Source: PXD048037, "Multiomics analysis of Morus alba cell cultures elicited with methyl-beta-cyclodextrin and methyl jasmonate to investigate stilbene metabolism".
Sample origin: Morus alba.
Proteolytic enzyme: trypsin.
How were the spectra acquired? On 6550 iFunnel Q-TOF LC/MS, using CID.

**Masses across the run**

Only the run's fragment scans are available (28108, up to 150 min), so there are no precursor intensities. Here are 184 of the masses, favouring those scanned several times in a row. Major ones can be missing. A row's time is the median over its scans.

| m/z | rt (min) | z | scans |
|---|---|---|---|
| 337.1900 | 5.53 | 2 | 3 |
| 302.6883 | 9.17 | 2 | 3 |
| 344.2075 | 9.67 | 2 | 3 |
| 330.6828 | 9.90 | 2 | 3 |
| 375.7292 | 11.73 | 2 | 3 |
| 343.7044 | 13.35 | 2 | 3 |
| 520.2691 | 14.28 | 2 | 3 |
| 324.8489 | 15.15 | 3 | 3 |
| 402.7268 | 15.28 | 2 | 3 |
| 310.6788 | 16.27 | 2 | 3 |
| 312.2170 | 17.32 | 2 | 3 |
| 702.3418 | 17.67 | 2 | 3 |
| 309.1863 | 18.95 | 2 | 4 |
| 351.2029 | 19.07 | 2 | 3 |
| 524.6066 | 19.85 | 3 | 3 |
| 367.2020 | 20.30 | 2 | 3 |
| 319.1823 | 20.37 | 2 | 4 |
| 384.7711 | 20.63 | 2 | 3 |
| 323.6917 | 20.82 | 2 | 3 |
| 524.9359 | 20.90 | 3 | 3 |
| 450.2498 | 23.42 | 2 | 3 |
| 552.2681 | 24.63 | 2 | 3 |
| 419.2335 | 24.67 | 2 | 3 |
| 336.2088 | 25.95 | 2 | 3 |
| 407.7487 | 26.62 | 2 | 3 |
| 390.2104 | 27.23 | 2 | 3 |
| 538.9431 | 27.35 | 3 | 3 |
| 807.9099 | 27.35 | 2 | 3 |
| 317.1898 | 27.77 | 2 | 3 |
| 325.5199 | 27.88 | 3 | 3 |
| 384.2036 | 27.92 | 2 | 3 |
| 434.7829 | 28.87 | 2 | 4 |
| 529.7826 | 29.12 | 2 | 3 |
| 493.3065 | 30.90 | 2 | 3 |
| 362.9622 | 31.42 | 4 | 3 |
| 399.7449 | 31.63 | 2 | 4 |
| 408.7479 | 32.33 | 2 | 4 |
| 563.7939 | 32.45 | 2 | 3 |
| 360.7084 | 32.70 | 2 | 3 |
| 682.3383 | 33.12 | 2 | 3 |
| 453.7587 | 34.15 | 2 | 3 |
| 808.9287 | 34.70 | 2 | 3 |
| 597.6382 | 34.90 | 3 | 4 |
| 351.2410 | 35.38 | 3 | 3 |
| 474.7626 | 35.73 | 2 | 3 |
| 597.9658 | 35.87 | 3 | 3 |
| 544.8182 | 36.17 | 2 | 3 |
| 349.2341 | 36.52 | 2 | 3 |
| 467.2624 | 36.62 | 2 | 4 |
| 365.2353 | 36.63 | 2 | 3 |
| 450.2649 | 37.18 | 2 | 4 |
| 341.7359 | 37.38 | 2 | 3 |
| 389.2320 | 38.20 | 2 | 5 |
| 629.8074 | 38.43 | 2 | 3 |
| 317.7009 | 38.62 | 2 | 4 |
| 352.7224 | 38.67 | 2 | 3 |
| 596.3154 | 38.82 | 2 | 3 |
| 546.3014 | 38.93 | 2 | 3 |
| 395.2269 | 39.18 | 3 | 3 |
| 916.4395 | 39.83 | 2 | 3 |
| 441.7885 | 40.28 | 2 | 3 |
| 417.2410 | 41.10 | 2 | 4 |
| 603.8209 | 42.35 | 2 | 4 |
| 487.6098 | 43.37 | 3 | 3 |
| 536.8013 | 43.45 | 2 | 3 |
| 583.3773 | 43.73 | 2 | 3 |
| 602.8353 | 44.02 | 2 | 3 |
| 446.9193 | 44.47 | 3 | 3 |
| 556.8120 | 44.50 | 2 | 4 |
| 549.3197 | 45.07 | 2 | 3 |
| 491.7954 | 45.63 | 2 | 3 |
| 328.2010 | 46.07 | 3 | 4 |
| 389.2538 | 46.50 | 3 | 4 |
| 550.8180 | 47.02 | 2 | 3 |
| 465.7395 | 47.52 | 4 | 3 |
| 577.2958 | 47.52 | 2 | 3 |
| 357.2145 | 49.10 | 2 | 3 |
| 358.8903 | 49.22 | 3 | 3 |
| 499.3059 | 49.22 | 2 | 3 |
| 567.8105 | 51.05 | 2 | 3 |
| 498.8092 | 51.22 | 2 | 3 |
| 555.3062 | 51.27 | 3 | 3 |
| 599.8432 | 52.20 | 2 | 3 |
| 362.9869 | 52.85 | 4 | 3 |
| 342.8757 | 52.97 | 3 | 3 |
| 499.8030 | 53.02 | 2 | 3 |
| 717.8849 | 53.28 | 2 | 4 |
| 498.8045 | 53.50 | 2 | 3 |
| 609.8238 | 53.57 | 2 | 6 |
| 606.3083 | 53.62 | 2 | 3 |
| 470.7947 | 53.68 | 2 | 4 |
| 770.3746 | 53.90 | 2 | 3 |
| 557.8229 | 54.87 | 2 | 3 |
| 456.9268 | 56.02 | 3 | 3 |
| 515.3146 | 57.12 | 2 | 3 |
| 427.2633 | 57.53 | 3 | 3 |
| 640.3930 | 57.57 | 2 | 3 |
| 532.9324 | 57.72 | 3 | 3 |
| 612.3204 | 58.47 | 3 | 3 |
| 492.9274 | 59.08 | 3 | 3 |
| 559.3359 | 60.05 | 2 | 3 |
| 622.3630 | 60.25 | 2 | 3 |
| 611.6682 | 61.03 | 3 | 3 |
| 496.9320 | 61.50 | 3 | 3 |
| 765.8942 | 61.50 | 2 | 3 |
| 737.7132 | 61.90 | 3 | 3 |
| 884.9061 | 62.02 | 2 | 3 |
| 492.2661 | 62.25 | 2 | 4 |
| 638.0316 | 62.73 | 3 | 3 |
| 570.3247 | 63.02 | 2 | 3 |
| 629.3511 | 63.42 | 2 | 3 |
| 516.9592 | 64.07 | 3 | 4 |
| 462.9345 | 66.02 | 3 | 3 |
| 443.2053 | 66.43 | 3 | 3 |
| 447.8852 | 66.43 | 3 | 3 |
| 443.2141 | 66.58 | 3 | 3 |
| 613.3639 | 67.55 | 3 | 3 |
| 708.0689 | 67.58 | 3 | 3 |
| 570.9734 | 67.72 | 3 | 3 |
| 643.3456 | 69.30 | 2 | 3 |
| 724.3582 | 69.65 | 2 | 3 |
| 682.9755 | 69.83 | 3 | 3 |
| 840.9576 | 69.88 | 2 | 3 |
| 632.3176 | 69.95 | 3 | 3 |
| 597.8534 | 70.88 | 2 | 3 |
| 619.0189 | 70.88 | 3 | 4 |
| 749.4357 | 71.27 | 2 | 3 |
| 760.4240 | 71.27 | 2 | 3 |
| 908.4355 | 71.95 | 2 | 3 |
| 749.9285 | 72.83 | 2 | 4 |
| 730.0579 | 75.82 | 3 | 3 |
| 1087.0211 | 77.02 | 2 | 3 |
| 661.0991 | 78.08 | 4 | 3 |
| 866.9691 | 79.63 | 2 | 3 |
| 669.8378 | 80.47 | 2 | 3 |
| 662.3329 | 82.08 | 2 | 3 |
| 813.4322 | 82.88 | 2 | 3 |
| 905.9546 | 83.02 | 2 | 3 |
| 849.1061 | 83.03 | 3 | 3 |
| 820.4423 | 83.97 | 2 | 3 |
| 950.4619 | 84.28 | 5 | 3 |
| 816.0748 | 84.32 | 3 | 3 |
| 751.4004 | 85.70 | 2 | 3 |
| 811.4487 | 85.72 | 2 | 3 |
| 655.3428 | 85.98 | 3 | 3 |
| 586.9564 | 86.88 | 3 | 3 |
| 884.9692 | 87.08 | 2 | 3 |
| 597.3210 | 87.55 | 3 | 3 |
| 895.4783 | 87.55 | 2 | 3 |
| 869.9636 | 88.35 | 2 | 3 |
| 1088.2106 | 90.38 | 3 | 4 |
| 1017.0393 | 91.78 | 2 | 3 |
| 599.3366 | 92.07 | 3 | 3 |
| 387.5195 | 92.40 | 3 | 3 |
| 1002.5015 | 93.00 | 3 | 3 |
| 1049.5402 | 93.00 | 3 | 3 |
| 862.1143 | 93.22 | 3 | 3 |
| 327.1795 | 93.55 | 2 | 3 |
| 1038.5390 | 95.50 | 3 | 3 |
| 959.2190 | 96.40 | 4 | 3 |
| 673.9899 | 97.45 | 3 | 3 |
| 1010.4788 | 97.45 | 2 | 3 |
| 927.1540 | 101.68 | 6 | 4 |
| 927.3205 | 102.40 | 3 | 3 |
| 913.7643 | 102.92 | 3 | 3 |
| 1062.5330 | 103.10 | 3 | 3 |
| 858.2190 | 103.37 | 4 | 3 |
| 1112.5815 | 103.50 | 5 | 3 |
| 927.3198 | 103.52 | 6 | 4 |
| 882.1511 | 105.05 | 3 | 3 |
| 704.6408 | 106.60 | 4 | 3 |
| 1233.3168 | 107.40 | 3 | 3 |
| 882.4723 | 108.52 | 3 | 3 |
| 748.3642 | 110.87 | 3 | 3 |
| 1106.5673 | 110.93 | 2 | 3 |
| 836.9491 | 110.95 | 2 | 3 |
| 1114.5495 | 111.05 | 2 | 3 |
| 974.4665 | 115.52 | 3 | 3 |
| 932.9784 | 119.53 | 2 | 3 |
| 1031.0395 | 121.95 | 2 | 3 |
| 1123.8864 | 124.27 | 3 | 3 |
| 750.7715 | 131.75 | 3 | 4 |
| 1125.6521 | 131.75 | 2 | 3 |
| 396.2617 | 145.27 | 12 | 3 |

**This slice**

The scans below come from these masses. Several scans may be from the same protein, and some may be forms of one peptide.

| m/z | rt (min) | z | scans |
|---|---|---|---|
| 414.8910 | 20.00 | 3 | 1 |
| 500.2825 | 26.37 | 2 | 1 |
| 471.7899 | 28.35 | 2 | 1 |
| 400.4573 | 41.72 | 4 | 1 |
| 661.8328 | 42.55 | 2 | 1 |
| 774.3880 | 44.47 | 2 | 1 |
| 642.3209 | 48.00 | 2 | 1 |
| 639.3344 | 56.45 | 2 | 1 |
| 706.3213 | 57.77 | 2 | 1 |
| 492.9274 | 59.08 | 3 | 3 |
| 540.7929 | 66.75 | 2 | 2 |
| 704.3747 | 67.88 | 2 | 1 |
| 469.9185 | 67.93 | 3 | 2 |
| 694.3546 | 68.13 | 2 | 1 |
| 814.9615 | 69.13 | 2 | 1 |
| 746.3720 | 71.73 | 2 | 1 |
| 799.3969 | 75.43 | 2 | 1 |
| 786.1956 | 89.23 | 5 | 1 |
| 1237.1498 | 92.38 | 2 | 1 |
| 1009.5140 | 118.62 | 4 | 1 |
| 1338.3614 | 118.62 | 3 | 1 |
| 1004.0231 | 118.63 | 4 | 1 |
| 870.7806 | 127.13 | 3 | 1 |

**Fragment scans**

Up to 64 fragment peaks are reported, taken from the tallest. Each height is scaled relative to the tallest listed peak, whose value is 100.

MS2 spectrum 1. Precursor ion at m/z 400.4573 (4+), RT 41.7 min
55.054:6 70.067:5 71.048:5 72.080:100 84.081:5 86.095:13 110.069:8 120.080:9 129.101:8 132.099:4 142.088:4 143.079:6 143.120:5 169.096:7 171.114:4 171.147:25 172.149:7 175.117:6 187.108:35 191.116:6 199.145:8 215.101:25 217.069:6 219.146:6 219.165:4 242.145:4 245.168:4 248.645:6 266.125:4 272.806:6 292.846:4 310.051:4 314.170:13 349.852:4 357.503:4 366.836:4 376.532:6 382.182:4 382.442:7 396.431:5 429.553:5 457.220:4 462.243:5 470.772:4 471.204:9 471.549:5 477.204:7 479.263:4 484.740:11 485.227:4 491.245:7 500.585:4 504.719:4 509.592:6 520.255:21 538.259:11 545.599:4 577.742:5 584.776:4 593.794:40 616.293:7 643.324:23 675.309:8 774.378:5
First choice: VDVVFAGHVHAYER (confidence 99%)
Source protein: Purple acid phosphatase (L484_019406, W9SFG9, Morus notabilis)
Matched peaks: 72.08 is V immonium | 110.07 is H immonium | 120.08 is F immonium | 171.15 is int. VV-CO | 172.15 is int. VV-CO 13C | 175.12 is y1 | 187.11 is a2 | 199.15 is int. VV | 215.10 is b2 | 266.13 is int. AGH | 314.17 is b3 | 462.24 is y12(3+) | 484.74 is y8(2+) | 500.59 is y13(3+) | 520.26 is y9(2+) | 538.26 is y4 | 584.78 is y10-H2O(2+) | 593.79 is y10(2+) | 643.32 is y11(2+) | 675.31 is y5 | 774.38 is y6

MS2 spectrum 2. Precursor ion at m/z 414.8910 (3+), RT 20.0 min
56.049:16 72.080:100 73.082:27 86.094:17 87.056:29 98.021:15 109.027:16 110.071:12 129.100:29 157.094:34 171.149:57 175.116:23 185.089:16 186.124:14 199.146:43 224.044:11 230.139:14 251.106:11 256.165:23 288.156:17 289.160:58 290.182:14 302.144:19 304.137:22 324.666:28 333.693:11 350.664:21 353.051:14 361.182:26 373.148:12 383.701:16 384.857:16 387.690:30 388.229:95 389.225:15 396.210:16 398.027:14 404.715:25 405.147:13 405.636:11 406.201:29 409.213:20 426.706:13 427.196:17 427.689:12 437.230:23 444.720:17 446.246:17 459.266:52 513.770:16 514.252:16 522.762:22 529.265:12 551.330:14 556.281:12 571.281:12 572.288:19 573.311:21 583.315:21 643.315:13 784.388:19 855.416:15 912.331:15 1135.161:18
First choice: VVGVGGGGSNAVNR (confidence 99%)
Source protein: Cell division protein FtsZ-1-like protein (L484_014029, W9RBJ2, Morus notabilis)
Matched peaks: 72.08 is V immonium | 87.06 is N immonium | 171.15 is a2 | 175.12 is y1 | 199.15 is b2 | 230.14 is y4(2+) | 256.17 is b3 | 289.16 is y2 | 387.69 is y8(2+) | 388.23 is y3 | 409.21 is prec-NH3(3+) | 444.72 is y10(2+) | 459.27 is y4 | 514.25 is y12-NH3(2+) | 522.76 is y12(2+) | 556.28 is y5-NH3 | 572.29 is y13(2+) | 573.31 is y5 | 583.32 is b8 | 643.32 is y6-NH3 | 784.39 is b10 | 855.42 is b11

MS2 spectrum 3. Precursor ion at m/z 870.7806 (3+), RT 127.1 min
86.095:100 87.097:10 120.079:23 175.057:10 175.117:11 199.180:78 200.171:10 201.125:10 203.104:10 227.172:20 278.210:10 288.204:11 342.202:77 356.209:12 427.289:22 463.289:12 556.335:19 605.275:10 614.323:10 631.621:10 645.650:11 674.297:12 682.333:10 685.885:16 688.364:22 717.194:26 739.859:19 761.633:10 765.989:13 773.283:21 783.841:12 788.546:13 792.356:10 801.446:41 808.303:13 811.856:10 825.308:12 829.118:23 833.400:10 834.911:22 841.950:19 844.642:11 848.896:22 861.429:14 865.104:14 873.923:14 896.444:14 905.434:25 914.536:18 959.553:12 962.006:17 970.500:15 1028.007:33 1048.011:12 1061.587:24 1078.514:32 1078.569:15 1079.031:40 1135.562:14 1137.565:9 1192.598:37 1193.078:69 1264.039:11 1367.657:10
First choice: LLDITDEQTALQDAFLLADDVLR and a sodium ion in place of a proton (+21.982 Da), position not fixed by the fragments (confidence 90%)
Source protein: Cell division protein FtsZ-1-like protein (L484_014029, W9RBJ2, Morus notabilis)
Matched peaks: 86.10 is L/I immonium | 87.10 is L/I immonium 13C | 120.08 is F immonium | 175.12 is y1 | 199.18 is a2 | 227.17 is b2 | 288.20 is y2 | 342.20 is b3 | 556.34 is b5 | 688.36 is y6 | 801.45 is y7 | 865.10 is prec-NH3(3+) | 914.54 is y8 | 970.50 is y17(2+) | 1028.01 is y18(2+) | 1061.59 is y9 | 1078.51 is y19(2+) | 1192.60 is y21(2+)

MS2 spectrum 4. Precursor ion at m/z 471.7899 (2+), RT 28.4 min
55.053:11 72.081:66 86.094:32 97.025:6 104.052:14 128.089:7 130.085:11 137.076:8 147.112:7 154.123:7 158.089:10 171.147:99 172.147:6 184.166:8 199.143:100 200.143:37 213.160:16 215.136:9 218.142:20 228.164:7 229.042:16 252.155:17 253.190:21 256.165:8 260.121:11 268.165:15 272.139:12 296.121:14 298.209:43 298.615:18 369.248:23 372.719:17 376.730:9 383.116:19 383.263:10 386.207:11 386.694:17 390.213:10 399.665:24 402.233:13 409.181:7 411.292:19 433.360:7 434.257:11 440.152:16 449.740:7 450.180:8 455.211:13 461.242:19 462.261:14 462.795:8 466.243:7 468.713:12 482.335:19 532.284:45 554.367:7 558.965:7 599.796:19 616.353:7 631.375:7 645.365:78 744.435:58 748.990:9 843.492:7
First choice: VVVIAATNR (confidence 99%)
Source protein: Cell division cycle protein 48-like protein (L484_014150, W9R972, Morus notabilis)
Matched peaks: 72.08 is V immonium | 86.09 is L/I immonium | 158.09 is y1-NH3 | 171.15 is a2 | 199.14 is b2 | 213.16 is int. VI | 256.17 is int. IAA | 272.14 is y2-NH3 | 298.21 is b3 | 372.72 is y7(2+) | 383.26 is int. VVIA | 390.21 is y3 | 411.29 is b4 | 461.24 is y4 | 482.34 is b5 | 532.28 is y5 | 645.37 is y6 | 744.44 is y7 | 843.49 is y8

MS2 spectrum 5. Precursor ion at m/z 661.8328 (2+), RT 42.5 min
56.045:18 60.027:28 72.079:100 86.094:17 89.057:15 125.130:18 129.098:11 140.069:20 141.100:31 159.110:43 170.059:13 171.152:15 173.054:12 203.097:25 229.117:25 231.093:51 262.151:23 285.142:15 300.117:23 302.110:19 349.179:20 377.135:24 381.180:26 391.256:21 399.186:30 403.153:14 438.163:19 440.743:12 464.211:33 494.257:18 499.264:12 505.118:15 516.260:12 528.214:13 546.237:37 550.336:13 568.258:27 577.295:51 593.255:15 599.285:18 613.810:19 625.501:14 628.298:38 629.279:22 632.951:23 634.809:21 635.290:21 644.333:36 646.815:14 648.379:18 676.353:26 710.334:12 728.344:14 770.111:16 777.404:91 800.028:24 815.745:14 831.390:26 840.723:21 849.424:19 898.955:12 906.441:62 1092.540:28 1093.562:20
First choice: ETSVETVLDSSR (confidence 90%)
Source protein: NECAP PHear domain-containing protein (L484_005644, W9RFB8, Morus notabilis)
Matched peaks: 72.08 is V immonium | 86.09 is L/I immonium | 203.10 is a2 | 229.12 is int. VE | 231.09 is b2 | 262.15 is y2 | 300.12 is b3-H2O | 349.18 is y3 | 399.19 is b4-H2O | 464.21 is y4 | 494.26 is y9-H2O(2+) | 546.24 is b5 | 577.30 is y5 | 629.28 is b6-H2O | 676.35 is y6 | 728.34 is b7-H2O | 777.40 is y7 | 906.44 is y8 | 1092.54 is y10

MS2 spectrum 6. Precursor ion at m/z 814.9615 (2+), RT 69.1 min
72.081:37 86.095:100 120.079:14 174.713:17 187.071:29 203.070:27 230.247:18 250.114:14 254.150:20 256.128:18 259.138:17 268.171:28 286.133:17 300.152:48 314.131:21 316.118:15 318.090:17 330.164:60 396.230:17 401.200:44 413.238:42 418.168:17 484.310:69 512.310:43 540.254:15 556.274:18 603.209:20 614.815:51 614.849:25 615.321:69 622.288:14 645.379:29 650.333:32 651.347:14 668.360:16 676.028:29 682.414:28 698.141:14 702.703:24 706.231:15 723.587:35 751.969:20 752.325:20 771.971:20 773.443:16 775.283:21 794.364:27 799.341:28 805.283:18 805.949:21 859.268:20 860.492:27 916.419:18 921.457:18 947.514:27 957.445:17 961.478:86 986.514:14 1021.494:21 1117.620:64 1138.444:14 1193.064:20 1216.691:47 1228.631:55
First choice: EGLLVGISSGAATAAAIK (confidence 90%)
Source protein: Cysteine synthase (L484_006185, W9QKD7, Morus notabilis)
Matched peaks: 72.08 is V immonium | 86.10 is L/I immonium | 187.07 is b2 | 300.15 is b3 | 413.24 is b4 | 484.31 is a5 | 512.31 is b5 | 682.41 is b7 | 773.44 is y9 | 805.95 is prec-H2O(2+) | 860.49 is y10 | 947.51 is y11 | 1117.62 is y13 | 1216.69 is y14

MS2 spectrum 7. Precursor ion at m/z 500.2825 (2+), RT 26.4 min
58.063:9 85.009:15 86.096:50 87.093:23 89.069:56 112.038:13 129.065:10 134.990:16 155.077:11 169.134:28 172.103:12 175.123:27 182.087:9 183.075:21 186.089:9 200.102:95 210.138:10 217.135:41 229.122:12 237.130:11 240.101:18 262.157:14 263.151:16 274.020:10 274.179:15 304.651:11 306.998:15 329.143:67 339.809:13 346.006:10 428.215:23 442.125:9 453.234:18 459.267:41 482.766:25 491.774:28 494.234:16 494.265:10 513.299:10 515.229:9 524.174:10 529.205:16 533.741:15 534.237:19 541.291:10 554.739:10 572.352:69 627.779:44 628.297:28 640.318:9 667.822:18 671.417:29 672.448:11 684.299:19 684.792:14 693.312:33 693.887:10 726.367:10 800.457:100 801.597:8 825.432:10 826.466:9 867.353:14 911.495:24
First choice: AQEVLGQVR (confidence 99%)
Source protein: Srp40 C-terminal domain-containing protein (L484_005570, W9R679, Morus notabilis)
Matched peaks: 86.10 is L/I immonium | 183.08 is b2-NH3 | 200.10 is b2 | 329.14 is b3 | 428.22 is b4 | 459.27 is y4 | 491.77 is prec-NH3(2+) | 513.30 is a5 | 541.29 is b5 | 572.35 is y5 | 671.42 is y6 | 726.37 is b7 | 800.46 is y7 | 825.43 is b8 | 911.50 is y8-NH3

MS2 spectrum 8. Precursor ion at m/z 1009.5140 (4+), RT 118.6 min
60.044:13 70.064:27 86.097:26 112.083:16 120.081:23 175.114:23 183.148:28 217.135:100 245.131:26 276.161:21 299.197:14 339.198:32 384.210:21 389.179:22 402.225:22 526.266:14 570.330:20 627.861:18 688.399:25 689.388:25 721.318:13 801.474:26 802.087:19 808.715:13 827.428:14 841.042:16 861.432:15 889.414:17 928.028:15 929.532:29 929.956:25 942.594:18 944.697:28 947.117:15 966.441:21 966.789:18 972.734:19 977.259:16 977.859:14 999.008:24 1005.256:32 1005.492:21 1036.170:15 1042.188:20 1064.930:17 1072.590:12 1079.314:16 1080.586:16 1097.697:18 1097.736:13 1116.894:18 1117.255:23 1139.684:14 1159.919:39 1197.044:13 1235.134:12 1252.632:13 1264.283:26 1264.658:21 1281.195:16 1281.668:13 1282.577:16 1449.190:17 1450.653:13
First choice: MIGSGLQGVDFYAINTDAQALVHSAAENPLQIGELLTR plus a sodium ion in place of a proton (+21.982 Da), site not determined (confidence 40%)
Source protein: Cell division protein FtsZ-1-like protein (L484_014029, W9RBJ2, Morus notabilis), if the peptide is right
Matched peaks: 60.04 is S immonium | 70.06 is P immonium | 86.10 is L/I immonium | 120.08 is F immonium | 175.11 is y1 | 217.14 is a2 | 245.13 is b2 | 276.16 is y2 | 339.20 is int. PLQ | 389.18 is b4 | 570.33 is y10(2+) | 688.40 is y6 | 801.47 is y7 | 929.53 is y8 | 1005.26 is prec-NH3(4+) | 1080.59 is y20(2+) | 1116.89 is y31(3+) | 1139.68 is y10 | 1264.28 is y36(3+)

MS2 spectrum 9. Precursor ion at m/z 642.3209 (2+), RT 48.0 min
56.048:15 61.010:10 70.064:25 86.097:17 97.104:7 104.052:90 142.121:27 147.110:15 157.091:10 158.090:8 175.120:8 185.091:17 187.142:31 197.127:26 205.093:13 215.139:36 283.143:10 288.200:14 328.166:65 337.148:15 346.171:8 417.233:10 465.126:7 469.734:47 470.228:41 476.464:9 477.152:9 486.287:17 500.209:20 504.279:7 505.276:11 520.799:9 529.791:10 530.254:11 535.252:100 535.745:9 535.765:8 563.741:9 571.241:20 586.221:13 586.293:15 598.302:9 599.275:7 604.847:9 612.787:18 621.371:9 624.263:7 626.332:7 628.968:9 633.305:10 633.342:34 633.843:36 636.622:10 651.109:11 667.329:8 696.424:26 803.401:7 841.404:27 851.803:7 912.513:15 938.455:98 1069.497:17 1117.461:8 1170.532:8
First choice: LTMPSSYSIER (confidence 99%)
Source protein: Cysteine synthase (L484_006185, W9QKD7, Morus notabilis)
Matched peaks: 70.06 is P immonium | 86.10 is L/I immonium | 104.05 is M immonium | 158.09 is y1-NH3 | 175.12 is y1 | 185.09 is int. PS | 187.14 is a2 | 197.13 is b2-H2O | 215.14 is b2 | 328.17 is b3-H2O | 469.73 is y8(2+) | 504.28 is y4 | 530.25 is b5 | 535.25 is y9(2+) | 599.28 is b6-H2O | 633.31 is prec-H2O(2+) | 667.33 is y5 | 841.40 is y7 | 938.46 is y8 | 1069.50 is y9 | 1170.53 is y10

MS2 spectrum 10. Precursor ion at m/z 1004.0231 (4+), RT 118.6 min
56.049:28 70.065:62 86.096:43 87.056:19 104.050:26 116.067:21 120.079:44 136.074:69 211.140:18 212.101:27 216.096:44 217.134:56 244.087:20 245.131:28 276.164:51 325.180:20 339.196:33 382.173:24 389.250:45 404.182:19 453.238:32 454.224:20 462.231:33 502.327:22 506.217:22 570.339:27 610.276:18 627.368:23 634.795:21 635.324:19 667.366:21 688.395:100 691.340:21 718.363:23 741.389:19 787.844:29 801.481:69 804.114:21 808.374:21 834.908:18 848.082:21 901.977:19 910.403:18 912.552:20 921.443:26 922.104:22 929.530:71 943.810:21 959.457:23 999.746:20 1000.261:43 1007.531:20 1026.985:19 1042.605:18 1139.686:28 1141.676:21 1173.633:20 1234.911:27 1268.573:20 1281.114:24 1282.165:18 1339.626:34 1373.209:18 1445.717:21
First choice: MIGSGLQGVDFYAINTDAQALVHSAAENPLQIGELLTR (confidence 90%)
Source protein: Cell division protein FtsZ-1-like protein (L484_014029, W9RBJ2, Morus notabilis)
Matched peaks: 70.07 is P immonium | 86.10 is L/I immonium | 87.06 is N immonium | 104.05 is M immonium | 120.08 is F immonium | 136.07 is Y immonium | 212.10 is int. NP | 216.10 is int. NT | 217.13 is a2 | 245.13 is b2 | 276.16 is y2 | 382.17 is int. FYA | 389.25 is y3 | 454.22 is int. ENPL | 462.23 is int. YAIN | 502.33 is y4 | 570.34 is y10(2+) | 627.37 is y11(2+) | 688.40 is y6 | 801.48 is y7 | 929.53 is y8 | 999.75 is prec-NH3(4+) | 1007.53 is y19-H2O(2+) | 1042.61 is y9 | 1139.69 is y10 | 1173.63 is y22(2+) | 1268.57 is b12 | 1339.63 is b13 | 1373.21 is y26(2+)

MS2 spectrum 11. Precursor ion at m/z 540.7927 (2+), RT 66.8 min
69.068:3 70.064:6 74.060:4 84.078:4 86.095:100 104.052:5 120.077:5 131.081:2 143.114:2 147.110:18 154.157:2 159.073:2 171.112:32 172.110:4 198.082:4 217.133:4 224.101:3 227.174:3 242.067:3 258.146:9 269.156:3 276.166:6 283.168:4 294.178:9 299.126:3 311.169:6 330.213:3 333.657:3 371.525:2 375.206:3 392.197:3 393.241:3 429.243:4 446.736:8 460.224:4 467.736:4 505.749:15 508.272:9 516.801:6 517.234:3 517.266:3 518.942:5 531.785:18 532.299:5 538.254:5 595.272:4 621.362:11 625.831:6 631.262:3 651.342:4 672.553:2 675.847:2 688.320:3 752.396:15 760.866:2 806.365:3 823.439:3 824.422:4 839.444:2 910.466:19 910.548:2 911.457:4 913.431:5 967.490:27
First choice: IGSAMLDVFK (confidence 99%)
Source protein: Succinyl-CoA ligase [ADP-forming] subunit alpha-1 (L484_007390, W9QCQ9, Morus notabilis)
Matched peaks: 86.10 is L/I immonium | 104.05 is M immonium | 147.11 is y1 | 171.11 is b2 | 258.15 is b3 | 294.18 is y2 | 311.17 is b4-H2O | 446.74 is y8-H2O(2+) | 460.22 is b5 | 508.27 is y4 | 531.79 is prec-H2O(2+) | 621.36 is y5 | 688.32 is b7 | 752.40 is y6 | 823.44 is y7 | 910.47 is y8 | 967.49 is y9

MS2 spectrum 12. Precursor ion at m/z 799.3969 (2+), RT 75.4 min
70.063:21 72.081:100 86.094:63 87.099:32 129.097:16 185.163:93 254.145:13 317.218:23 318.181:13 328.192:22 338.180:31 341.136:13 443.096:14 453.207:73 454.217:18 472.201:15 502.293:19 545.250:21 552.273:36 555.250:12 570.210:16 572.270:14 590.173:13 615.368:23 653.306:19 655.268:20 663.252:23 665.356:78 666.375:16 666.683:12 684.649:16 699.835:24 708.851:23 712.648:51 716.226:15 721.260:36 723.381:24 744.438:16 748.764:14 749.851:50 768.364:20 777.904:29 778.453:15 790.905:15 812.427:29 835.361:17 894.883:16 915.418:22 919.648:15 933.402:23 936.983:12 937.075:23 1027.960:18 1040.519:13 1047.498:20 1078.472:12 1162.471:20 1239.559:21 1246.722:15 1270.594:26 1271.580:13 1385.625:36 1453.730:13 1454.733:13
First choice: VLDDDDFILVDRY (confidence 99%)
Source protein: 4-hydroxy-tetrahydrodipicolinate synthase (L484_022449, W9QS36, Morus notabilis)
Matched peaks: 72.08 is V immonium | 86.09 is L/I immonium | 185.16 is a2 | 328.19 is b3 | 338.18 is y2 | 453.21 is y3 | 552.27 is y4 | 655.27 is b6-H2O | 665.36 is y5 | 699.84 is b12-H2O(2+) | 708.85 is b12(2+) | 749.85 is y12(2+) | 778.45 is y6 | 915.42 is b8-H2O | 933.40 is b8 | 1040.52 is y8 | 1270.59 is y10 | 1385.63 is y11

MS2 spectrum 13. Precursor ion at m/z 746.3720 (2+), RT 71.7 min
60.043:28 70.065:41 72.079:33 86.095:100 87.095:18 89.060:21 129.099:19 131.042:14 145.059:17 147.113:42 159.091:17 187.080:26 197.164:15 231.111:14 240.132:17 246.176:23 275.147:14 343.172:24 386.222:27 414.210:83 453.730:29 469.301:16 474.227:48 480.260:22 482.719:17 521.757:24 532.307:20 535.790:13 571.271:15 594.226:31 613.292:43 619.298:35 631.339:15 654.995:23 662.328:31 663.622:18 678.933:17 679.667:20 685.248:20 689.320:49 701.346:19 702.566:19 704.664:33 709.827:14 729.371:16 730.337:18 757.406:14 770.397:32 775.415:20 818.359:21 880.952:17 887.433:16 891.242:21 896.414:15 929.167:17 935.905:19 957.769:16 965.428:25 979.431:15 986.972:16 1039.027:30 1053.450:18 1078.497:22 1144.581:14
First choice: GVWAIFEGGTPDSR (confidence 75%)
Source protein: Alpha-amylase (L484_006340, W9S839, Morus notabilis), if the peptide is right
Matched peaks: 70.07 is P immonium | 72.08 is V immonium | 86.10 is L/I immonium | 159.09 is W immonium | 343.17 is b3 | 414.21 is b4 | 474.23 is y4 | 689.32 is y7 | 818.36 is y8 | 965.43 is y9 | 1078.50 is y10

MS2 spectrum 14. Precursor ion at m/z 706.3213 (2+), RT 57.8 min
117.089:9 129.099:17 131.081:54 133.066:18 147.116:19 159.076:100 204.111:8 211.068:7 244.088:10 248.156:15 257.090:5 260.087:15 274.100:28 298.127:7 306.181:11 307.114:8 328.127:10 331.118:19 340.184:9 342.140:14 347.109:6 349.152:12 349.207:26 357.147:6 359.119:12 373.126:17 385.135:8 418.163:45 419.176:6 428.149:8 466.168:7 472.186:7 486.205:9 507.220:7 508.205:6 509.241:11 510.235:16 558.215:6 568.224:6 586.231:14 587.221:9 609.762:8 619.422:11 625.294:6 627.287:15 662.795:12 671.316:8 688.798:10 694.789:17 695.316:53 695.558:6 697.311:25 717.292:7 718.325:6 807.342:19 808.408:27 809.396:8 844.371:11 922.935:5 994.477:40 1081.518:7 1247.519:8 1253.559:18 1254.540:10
First choice: SADGSWLWC[+57.0215]TTK (confidence 99%)
Source protein: CBS domain-containing protein CBSX3 (L484_022685, W9R5S5, Morus notabilis)
Matched peaks: 131.08 is a2 | 147.12 is y1 | 159.08 is b2 | 248.16 is y2 | 260.09 is int. DGS | 274.10 is b3 | 349.21 is y3 | 418.16 is b5 | 509.24 is y4 | 586.23 is b6-H2O | 627.29 is y10(2+) | 662.80 is y11(2+) | 695.32 is y5 | 697.31 is prec-H2O(2+) | 808.41 is y6 | 994.48 is y7 | 1081.52 is y8 | 1247.52 is b11-H2O | 1253.56 is y10

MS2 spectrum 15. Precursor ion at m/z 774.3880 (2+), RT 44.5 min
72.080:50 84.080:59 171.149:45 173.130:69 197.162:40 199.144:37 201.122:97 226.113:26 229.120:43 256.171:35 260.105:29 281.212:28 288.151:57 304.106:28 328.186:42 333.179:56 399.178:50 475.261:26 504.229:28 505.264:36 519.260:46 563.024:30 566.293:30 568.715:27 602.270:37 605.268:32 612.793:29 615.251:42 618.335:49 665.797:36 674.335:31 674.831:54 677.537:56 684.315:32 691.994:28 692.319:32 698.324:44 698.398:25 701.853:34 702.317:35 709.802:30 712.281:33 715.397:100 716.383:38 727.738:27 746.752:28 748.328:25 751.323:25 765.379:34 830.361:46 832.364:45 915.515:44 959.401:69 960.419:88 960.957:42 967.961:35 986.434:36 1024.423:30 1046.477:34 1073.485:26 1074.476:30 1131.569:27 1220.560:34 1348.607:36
First choice: SISESESLPITAEGK (confidence 90%)
Source protein: Srp40 C-terminal domain-containing protein (L484_005570, W9R679, Morus notabilis)
Matched peaks: 84.08 is K-NH3 immonium | 173.13 is a2 | 201.12 is b2 | 288.15 is b3 | 333.18 is y3 | 504.23 is b5 | 505.26 is y5 | 566.29 is y11(2+) | 615.25 is b6-H2O | 618.34 is y6 | 674.34 is y13(2+) | 715.40 is y7 | 765.38 is prec-H2O(2+) | 915.52 is y9 | 1131.57 is y11

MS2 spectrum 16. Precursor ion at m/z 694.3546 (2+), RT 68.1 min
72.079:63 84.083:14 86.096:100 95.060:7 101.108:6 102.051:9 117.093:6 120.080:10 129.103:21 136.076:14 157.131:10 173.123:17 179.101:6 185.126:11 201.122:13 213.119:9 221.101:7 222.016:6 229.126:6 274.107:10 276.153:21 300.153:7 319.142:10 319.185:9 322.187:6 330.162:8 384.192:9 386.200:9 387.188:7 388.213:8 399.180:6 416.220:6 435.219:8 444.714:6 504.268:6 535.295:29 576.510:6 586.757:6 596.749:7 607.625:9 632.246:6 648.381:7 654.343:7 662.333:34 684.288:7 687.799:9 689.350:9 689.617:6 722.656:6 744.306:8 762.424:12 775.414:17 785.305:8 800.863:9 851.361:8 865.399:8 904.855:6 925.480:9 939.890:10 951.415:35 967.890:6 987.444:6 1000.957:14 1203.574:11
First choice: LADYYNIGGVFR (confidence 99%)
Source protein: L-ascorbate oxidase-like protein (L484_011664, W9RQI7, Morus notabilis)
Matched peaks: 72.08 is V immonium | 86.10 is L/I immonium | 120.08 is F immonium | 136.08 is Y immonium | 157.13 is a2 | 185.13 is b2 | 300.15 is b3 | 322.19 is y2 | 535.30 is y5 | 648.38 is y6 | 762.42 is y7 | 925.48 is y8 | 1203.57 is y10

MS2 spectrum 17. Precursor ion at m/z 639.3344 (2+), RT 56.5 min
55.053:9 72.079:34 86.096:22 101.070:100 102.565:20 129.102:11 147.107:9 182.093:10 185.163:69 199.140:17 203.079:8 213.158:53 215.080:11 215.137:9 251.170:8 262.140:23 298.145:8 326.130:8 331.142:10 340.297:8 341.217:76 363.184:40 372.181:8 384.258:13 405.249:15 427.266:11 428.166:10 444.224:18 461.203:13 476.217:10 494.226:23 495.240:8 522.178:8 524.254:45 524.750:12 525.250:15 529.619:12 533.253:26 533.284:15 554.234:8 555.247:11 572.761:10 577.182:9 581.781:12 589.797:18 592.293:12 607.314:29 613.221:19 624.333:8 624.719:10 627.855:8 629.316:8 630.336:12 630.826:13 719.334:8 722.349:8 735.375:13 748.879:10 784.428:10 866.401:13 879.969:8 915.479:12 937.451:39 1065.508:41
First choice: VLQAMQLMTDK (confidence 99%)
Source protein: CBS domain-containing protein CBSX3 (L484_022685, W9R5S5, Morus notabilis)
Matched peaks: 72.08 is V immonium | 86.10 is L/I immonium | 101.07 is Q immonium | 129.10 is y1-H2O | 185.16 is a2 | 213.16 is b2 | 262.14 is y2 | 331.14 is int. QAM | 341.22 is b3 | 363.18 is y3 | 444.22 is int. LQAM | 461.20 is int. LMTD | 476.22 is y4-H2O | 494.23 is y4 | 524.25 is y9-H2O(2+) | 524.75 is y9-NH3(2+) | 525.25 is y9-NH3(2+) 13C | 533.25 is y9(2+) | 589.80 is y10(2+) | 607.31 is y5 | 630.34 is prec-H2O(2+) | 630.83 is prec-NH3(2+) | 735.38 is y6 | 784.43 is b7 | 866.40 is y7 | 915.48 is b8 | 937.45 is y8 | 1065.51 is y9

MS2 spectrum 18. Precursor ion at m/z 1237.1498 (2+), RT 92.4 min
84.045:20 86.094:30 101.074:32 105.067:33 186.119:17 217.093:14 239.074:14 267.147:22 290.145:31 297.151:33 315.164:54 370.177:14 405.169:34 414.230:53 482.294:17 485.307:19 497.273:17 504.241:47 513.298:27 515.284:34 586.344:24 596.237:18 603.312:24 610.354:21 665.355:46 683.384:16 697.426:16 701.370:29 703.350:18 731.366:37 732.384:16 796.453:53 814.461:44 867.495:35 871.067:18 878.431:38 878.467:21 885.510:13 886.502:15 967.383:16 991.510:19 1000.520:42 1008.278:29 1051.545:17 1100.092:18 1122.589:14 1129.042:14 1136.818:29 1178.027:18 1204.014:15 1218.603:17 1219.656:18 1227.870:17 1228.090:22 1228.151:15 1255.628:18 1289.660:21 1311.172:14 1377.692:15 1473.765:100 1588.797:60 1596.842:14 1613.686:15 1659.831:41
First choice: VSQVVTSLADPSANIIFGAVVDDR (confidence 99%)
Source protein: Cell division protein FtsZ-1-like protein (L484_014029, W9RBJ2, Morus notabilis)
Matched peaks: 84.05 is Q-NH3 immonium | 86.09 is L/I immonium | 290.15 is y2 | 297.15 is b3-H2O | 315.16 is b3 | 405.17 is y3 | 414.23 is b4 | 485.31 is a5 | 504.24 is y4 | 513.30 is b5 | 603.31 is y5 | 683.38 is b7-H2O | 701.37 is b7 | 731.37 is y7 | 796.45 is b8-H2O | 814.46 is b8 | 867.50 is b9-H2O | 878.43 is y8 | 885.51 is b9 | 991.51 is y9 | 1000.52 is b10 | 1228.15 is prec-H2O(2+) | 1255.63 is b13 | 1289.66 is y12 | 1473.77 is y14 | 1588.80 is y15 | 1659.83 is y16

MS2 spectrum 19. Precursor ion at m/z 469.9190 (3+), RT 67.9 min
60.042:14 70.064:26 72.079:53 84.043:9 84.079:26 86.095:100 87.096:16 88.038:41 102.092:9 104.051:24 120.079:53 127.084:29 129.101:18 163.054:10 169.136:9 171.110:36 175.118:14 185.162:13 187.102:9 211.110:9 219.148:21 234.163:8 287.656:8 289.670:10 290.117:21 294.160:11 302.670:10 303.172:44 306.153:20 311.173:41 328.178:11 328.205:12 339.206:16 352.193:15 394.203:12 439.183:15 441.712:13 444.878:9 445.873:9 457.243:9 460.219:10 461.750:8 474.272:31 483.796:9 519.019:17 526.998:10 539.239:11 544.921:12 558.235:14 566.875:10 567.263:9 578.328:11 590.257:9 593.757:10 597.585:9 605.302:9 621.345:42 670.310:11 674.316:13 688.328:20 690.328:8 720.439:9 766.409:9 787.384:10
Against scan 11, the neutral mass is about 327.16 Da heavier. Shared peaks include scan 11's b2, b5 and b7. Moved by the same mass: that scan's y1 to 474.27 (y3 here), y2 to 621.35 (y4 here).
First choice: IGSAMLDVFK[+43.0058]QR (confidence 90%)
Source protein: Succinyl-CoA ligase [ADP-forming] subunit alpha-1 (L484_007390, W9QCQ9, Morus notabilis)
Matched peaks: 72.08 is V immonium | 84.04 is Q-NH3 immonium | 86.10 is L/I immonium | 87.10 is L/I immonium 13C | 88.04 is D immonium | 104.05 is M immonium | 120.08 is F immonium | 171.11 is b2 | 175.12 is y1 | 303.17 is y2 | 311.17 is y4(2+) | 352.19 is y5-NH3(2+) | 457.24 is y3-NH3 | 460.22 is b5 | 474.27 is y3 | 621.35 is y4 | 670.31 is b7-H2O | 688.33 is b7 | 787.38 is b8

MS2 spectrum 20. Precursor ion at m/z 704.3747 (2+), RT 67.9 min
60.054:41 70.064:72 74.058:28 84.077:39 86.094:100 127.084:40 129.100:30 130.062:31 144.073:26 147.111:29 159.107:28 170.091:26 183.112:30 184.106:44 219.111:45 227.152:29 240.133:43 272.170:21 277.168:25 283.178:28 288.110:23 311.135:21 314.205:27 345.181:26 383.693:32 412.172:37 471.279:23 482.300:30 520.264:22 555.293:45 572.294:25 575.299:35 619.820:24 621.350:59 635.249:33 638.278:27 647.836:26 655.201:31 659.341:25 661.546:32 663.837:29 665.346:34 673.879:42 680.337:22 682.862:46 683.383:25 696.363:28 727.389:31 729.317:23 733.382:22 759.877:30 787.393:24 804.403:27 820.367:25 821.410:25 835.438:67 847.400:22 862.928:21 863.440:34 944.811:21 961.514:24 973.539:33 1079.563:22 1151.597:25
First choice: IGSAMLDVFK[+43.0058]QR (confidence 30%)
Source protein: Succinyl-CoA ligase [ADP-forming] subunit alpha-1 (L484_007390, W9QCQ9, Morus notabilis), if the peptide is right
Matched peaks: 86.09 is L/I immonium | 240.13 is b3-H2O | 555.29 is b6-H2O | 621.35 is y4 | 647.84 is y11(2+) | 787.39 is b8 | 835.44 is y6 | 1079.56 is y8

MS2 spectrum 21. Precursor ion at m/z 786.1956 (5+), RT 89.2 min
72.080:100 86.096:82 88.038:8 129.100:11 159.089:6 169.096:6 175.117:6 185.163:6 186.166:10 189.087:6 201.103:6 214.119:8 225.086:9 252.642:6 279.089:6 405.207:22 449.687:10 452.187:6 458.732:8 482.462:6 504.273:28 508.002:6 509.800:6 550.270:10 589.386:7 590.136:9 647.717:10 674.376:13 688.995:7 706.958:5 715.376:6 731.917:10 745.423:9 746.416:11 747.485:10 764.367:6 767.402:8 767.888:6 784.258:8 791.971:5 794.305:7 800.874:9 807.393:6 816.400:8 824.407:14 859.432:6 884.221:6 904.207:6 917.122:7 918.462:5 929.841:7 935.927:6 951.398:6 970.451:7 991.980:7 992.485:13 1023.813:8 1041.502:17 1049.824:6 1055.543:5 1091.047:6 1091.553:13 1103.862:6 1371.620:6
First choice: DTVYDAVK[+43.0058]SMTHHNVGALVVVNSEEDKSIAGIVTER (confidence 30%)
Source protein: CBS domain-containing protein CBSX3 (L484_022685, W9R5S5, Morus notabilis), if the peptide is right
Matched peaks: 72.08 is V immonium | 86.10 is L/I immonium | 88.04 is a1 | 175.12 is y1 | 189.09 is a2 | 214.12 is int. NV | 252.64 is y4(2+) | 405.21 is y3 | 504.27 is y4 | 674.38 is y6 | 715.38 is y13-NH3(2+) | 745.42 is y7 | 767.40 is y14(2+) | 824.41 is y15(2+) | 991.98 is b18(2+) | 992.49 is b18(2+) 13C | 1023.81 is b28(3+) | 1041.50 is b19(2+) | 1091.05 is b20(2+) | 1091.55 is b20(2+) 13C

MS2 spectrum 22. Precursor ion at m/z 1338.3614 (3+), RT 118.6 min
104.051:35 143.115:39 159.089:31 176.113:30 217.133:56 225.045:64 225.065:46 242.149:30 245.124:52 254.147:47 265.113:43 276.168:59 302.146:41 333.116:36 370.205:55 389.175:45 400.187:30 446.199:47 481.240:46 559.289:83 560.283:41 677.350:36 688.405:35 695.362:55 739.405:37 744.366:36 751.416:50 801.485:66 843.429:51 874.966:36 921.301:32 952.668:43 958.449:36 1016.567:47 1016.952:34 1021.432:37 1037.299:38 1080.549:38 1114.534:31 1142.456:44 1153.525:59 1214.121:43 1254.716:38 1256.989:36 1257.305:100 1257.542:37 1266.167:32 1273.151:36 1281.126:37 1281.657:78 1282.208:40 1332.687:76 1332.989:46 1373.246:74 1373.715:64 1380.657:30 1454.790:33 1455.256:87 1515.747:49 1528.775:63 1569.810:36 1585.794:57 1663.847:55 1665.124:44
Same neutral mass as scan 10, at another charge and at about the same time. The peaks in common include that scan's y2, y6 and y7.
First choice: MIGSGLQGVDFYAINTDAQALVHSAAENPLQIGELLTR (confidence 90%)
Source protein: Cell division protein FtsZ-1-like protein (L484_014029, W9RBJ2, Morus notabilis)
Matched peaks: 104.05 is M immonium | 217.13 is a2 | 276.17 is y2 | 446.20 is b5 | 559.29 is b6 | 688.41 is y6 | 744.37 is b8 | 801.49 is y7 | 843.43 is b9 | 874.97 is y16(2+) | 958.45 is b10 | 1016.57 is y19(2+) | 1332.69 is prec-NH3(3+) | 1373.25 is y26(2+) | 1380.66 is b27(2+) | 1454.79 is y27(2+) | 1585.79 is y29(2+) | 1663.85 is y31(2+)

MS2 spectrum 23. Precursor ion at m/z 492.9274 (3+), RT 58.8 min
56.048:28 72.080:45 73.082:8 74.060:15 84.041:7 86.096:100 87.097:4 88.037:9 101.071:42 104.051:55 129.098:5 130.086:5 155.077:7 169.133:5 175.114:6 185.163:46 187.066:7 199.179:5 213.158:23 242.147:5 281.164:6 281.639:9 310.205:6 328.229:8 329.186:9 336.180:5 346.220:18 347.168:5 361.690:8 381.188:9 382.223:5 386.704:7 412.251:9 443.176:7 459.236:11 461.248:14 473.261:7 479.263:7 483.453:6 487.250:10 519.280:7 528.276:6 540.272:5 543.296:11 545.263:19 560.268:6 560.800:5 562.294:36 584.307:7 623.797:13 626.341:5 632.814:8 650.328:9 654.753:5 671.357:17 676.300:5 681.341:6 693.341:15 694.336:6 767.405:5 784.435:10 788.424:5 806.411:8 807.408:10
Compared with scan 17, this peptide measures about 199.11 Da heavier. Shared peaks include scan 17's b2 and b7. Moved by the same mass, divided by the ion's charge: scan 17's y2 to 461.25 (y3 here), y3 to 562.29 (y4 here), y4 to 693.34 (y5 here), y5 to 806.41 (y6 here), y9(2+) to 632.81 (y10(2+) here).
First choice: VLQAMQLMTDK[+43.0058]R (confidence 90%)
Source protein: CBS domain-containing protein CBSX3 (L484_022685, W9R5S5, Morus notabilis)
Matched peaks: 72.08 is V immonium | 73.08 is V immonium 13C | 74.06 is T immonium | 86.10 is L/I immonium | 101.07 is Q immonium | 104.05 is M immonium | 185.16 is a2 | 213.16 is b2 | 346.22 is y2 | 347.17 is y5(2+) | 412.25 is b4 | 459.24 is y7-NH3(2+) | 461.25 is y3 | 487.25 is prec-NH3(3+) | 543.30 is b5 | 545.26 is y4-NH3 | 560.27 is y9-NH3(2+) | 562.29 is y4 | 623.80 is y10-H2O(2+) | 632.81 is y10(2+) | 671.36 is b6 | 676.30 is y5-NH3 | 693.34 is y5 | 767.41 is b7-NH3 | 784.44 is b7 | 788.42 is y6-H2O | 806.41 is y6

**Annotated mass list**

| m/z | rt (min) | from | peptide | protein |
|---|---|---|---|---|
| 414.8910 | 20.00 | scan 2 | VVGVGGGGSNAVNR | Cell division protein FtsZ-1-like protein (W9RBJ2) |
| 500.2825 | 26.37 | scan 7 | AQEVLGQVR | Srp40 C-terminal domain-containing protein (W9R679) |
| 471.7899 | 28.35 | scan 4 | VVVIAATNR | Cell division cycle protein 48-like protein (W9R972) |
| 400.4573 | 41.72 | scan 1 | VDVVFAGHVHAYER | Purple acid phosphatase (W9SFG9) |
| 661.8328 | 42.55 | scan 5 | ETSVETVLDSSR | NECAP PHear domain-containing protein (W9RFB8) |
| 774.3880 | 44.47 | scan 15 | SISESESLPITAEGK | Srp40 C-terminal domain-containing protein (W9R679) |
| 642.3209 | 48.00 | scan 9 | LTMPSSYSIER | Cysteine synthase (W9QKD7) |
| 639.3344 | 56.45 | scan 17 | VLQAMQLMTDK | CBS domain-containing protein CBSX3 (W9R5S5) |
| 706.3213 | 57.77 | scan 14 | SADGSWLWC[+57.0215]TTK | CBS domain-containing protein CBSX3 (W9R5S5) |
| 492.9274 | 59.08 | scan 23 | VLQAMQLMTDK[+43.0058]R | CBS domain-containing protein CBSX3 (W9R5S5) |
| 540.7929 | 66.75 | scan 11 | IGSAMLDVFK | Succinyl-CoA ligase [ADP-forming] subunit alpha-1 (W9QCQ9) |
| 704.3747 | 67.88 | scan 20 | IGSAMLDVFK[+43.0058]QR (only a guess) | Succinyl-CoA ligase [ADP-forming] subunit alpha-1 (W9QCQ9), if the peptide is right |
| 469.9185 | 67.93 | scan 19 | IGSAMLDVFK[+43.0058]QR | Succinyl-CoA ligase [ADP-forming] subunit alpha-1 (W9QCQ9) |
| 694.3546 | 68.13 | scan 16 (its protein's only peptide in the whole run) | LADYYNIGGVFR | L-ascorbate oxidase-like protein (W9RQI7) (rests on one peptide) |
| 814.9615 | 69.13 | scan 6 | EGLLVGISSGAATAAAIK | Cysteine synthase (W9QKD7) |
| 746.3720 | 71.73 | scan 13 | GVWAIFEGGTPDSR (uncertain) | Alpha-amylase (W9S839), if the peptide is right |
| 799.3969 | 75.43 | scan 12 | VLDDDDFILVDRY | 4-hydroxy-tetrahydrodipicolinate synthase (W9QS36) |
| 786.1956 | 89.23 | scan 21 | DTVYDAVK[+43.0058]SMTHHNVGALVVVNSEEDKSIAGIVTER (only a guess) | CBS domain-containing protein CBSX3 (W9R5S5), if the peptide is right |
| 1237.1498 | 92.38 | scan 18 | VSQVVTSLADPSANIIFGAVVDDR | Cell division protein FtsZ-1-like protein (W9RBJ2) |
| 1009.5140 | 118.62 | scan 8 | MIGSGLQGVDFYAINTDAQALVHSAAENPLQIGELLTR with a sodium ion in place of a proton (+21.982 Da) (unlocalised) (only a guess) | Cell division protein FtsZ-1-like protein (W9RBJ2), if the peptide is right |
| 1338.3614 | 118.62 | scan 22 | MIGSGLQGVDFYAINTDAQALVHSAAENPLQIGELLTR | Cell division protein FtsZ-1-like protein (W9RBJ2) |
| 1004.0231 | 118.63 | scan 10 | MIGSGLQGVDFYAINTDAQALVHSAAENPLQIGELLTR | Cell division protein FtsZ-1-like protein (W9RBJ2) |
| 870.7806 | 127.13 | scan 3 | LLDITDEQTALQDAFLLADDVLR and a sodium ion in place of a proton (+21.982 Da), position not fixed by the fragments | Cell division protein FtsZ-1-like protein (W9RBJ2) |

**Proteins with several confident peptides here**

- Scans 2, 3, 10, 18 and 22: 4 peptides of Cell division protein FtsZ-1-like protein (L484_014029, W9RBJ2, Morus notabilis). These scans cover residues 69-120, 227-249 and 336-359 of its 423 residues. Scan 8 may belong here too.
- Scans 6 and 9: 2 peptides of Cysteine synthase (L484_006185, W9QKD7, Morus notabilis). These scans cover residues 74-84 and 195-212 of its 254 residues.
- Scans 7 and 15: 2 peptides of Srp40 C-terminal domain-containing protein (L484_005570, W9R679, Morus notabilis). These scans cover residues 97-111 and 309-317 of its 353 residues.
- Scans 11 and 19: 2 peptides of Succinyl-CoA ligase [ADP-forming] subunit alpha-1 (L484_007390, W9QCQ9, Morus notabilis). These scans cover residues 61-72 of its 76 residues. Scan 20 may belong here too.
- Scans 14, 17 and 23: 3 peptides of CBS domain-containing protein CBSX3 (L484_022685, W9R5S5, Morus notabilis). These scans cover residues 66-77 and 150-161 of its 474 residues. Scan 21 may belong here too.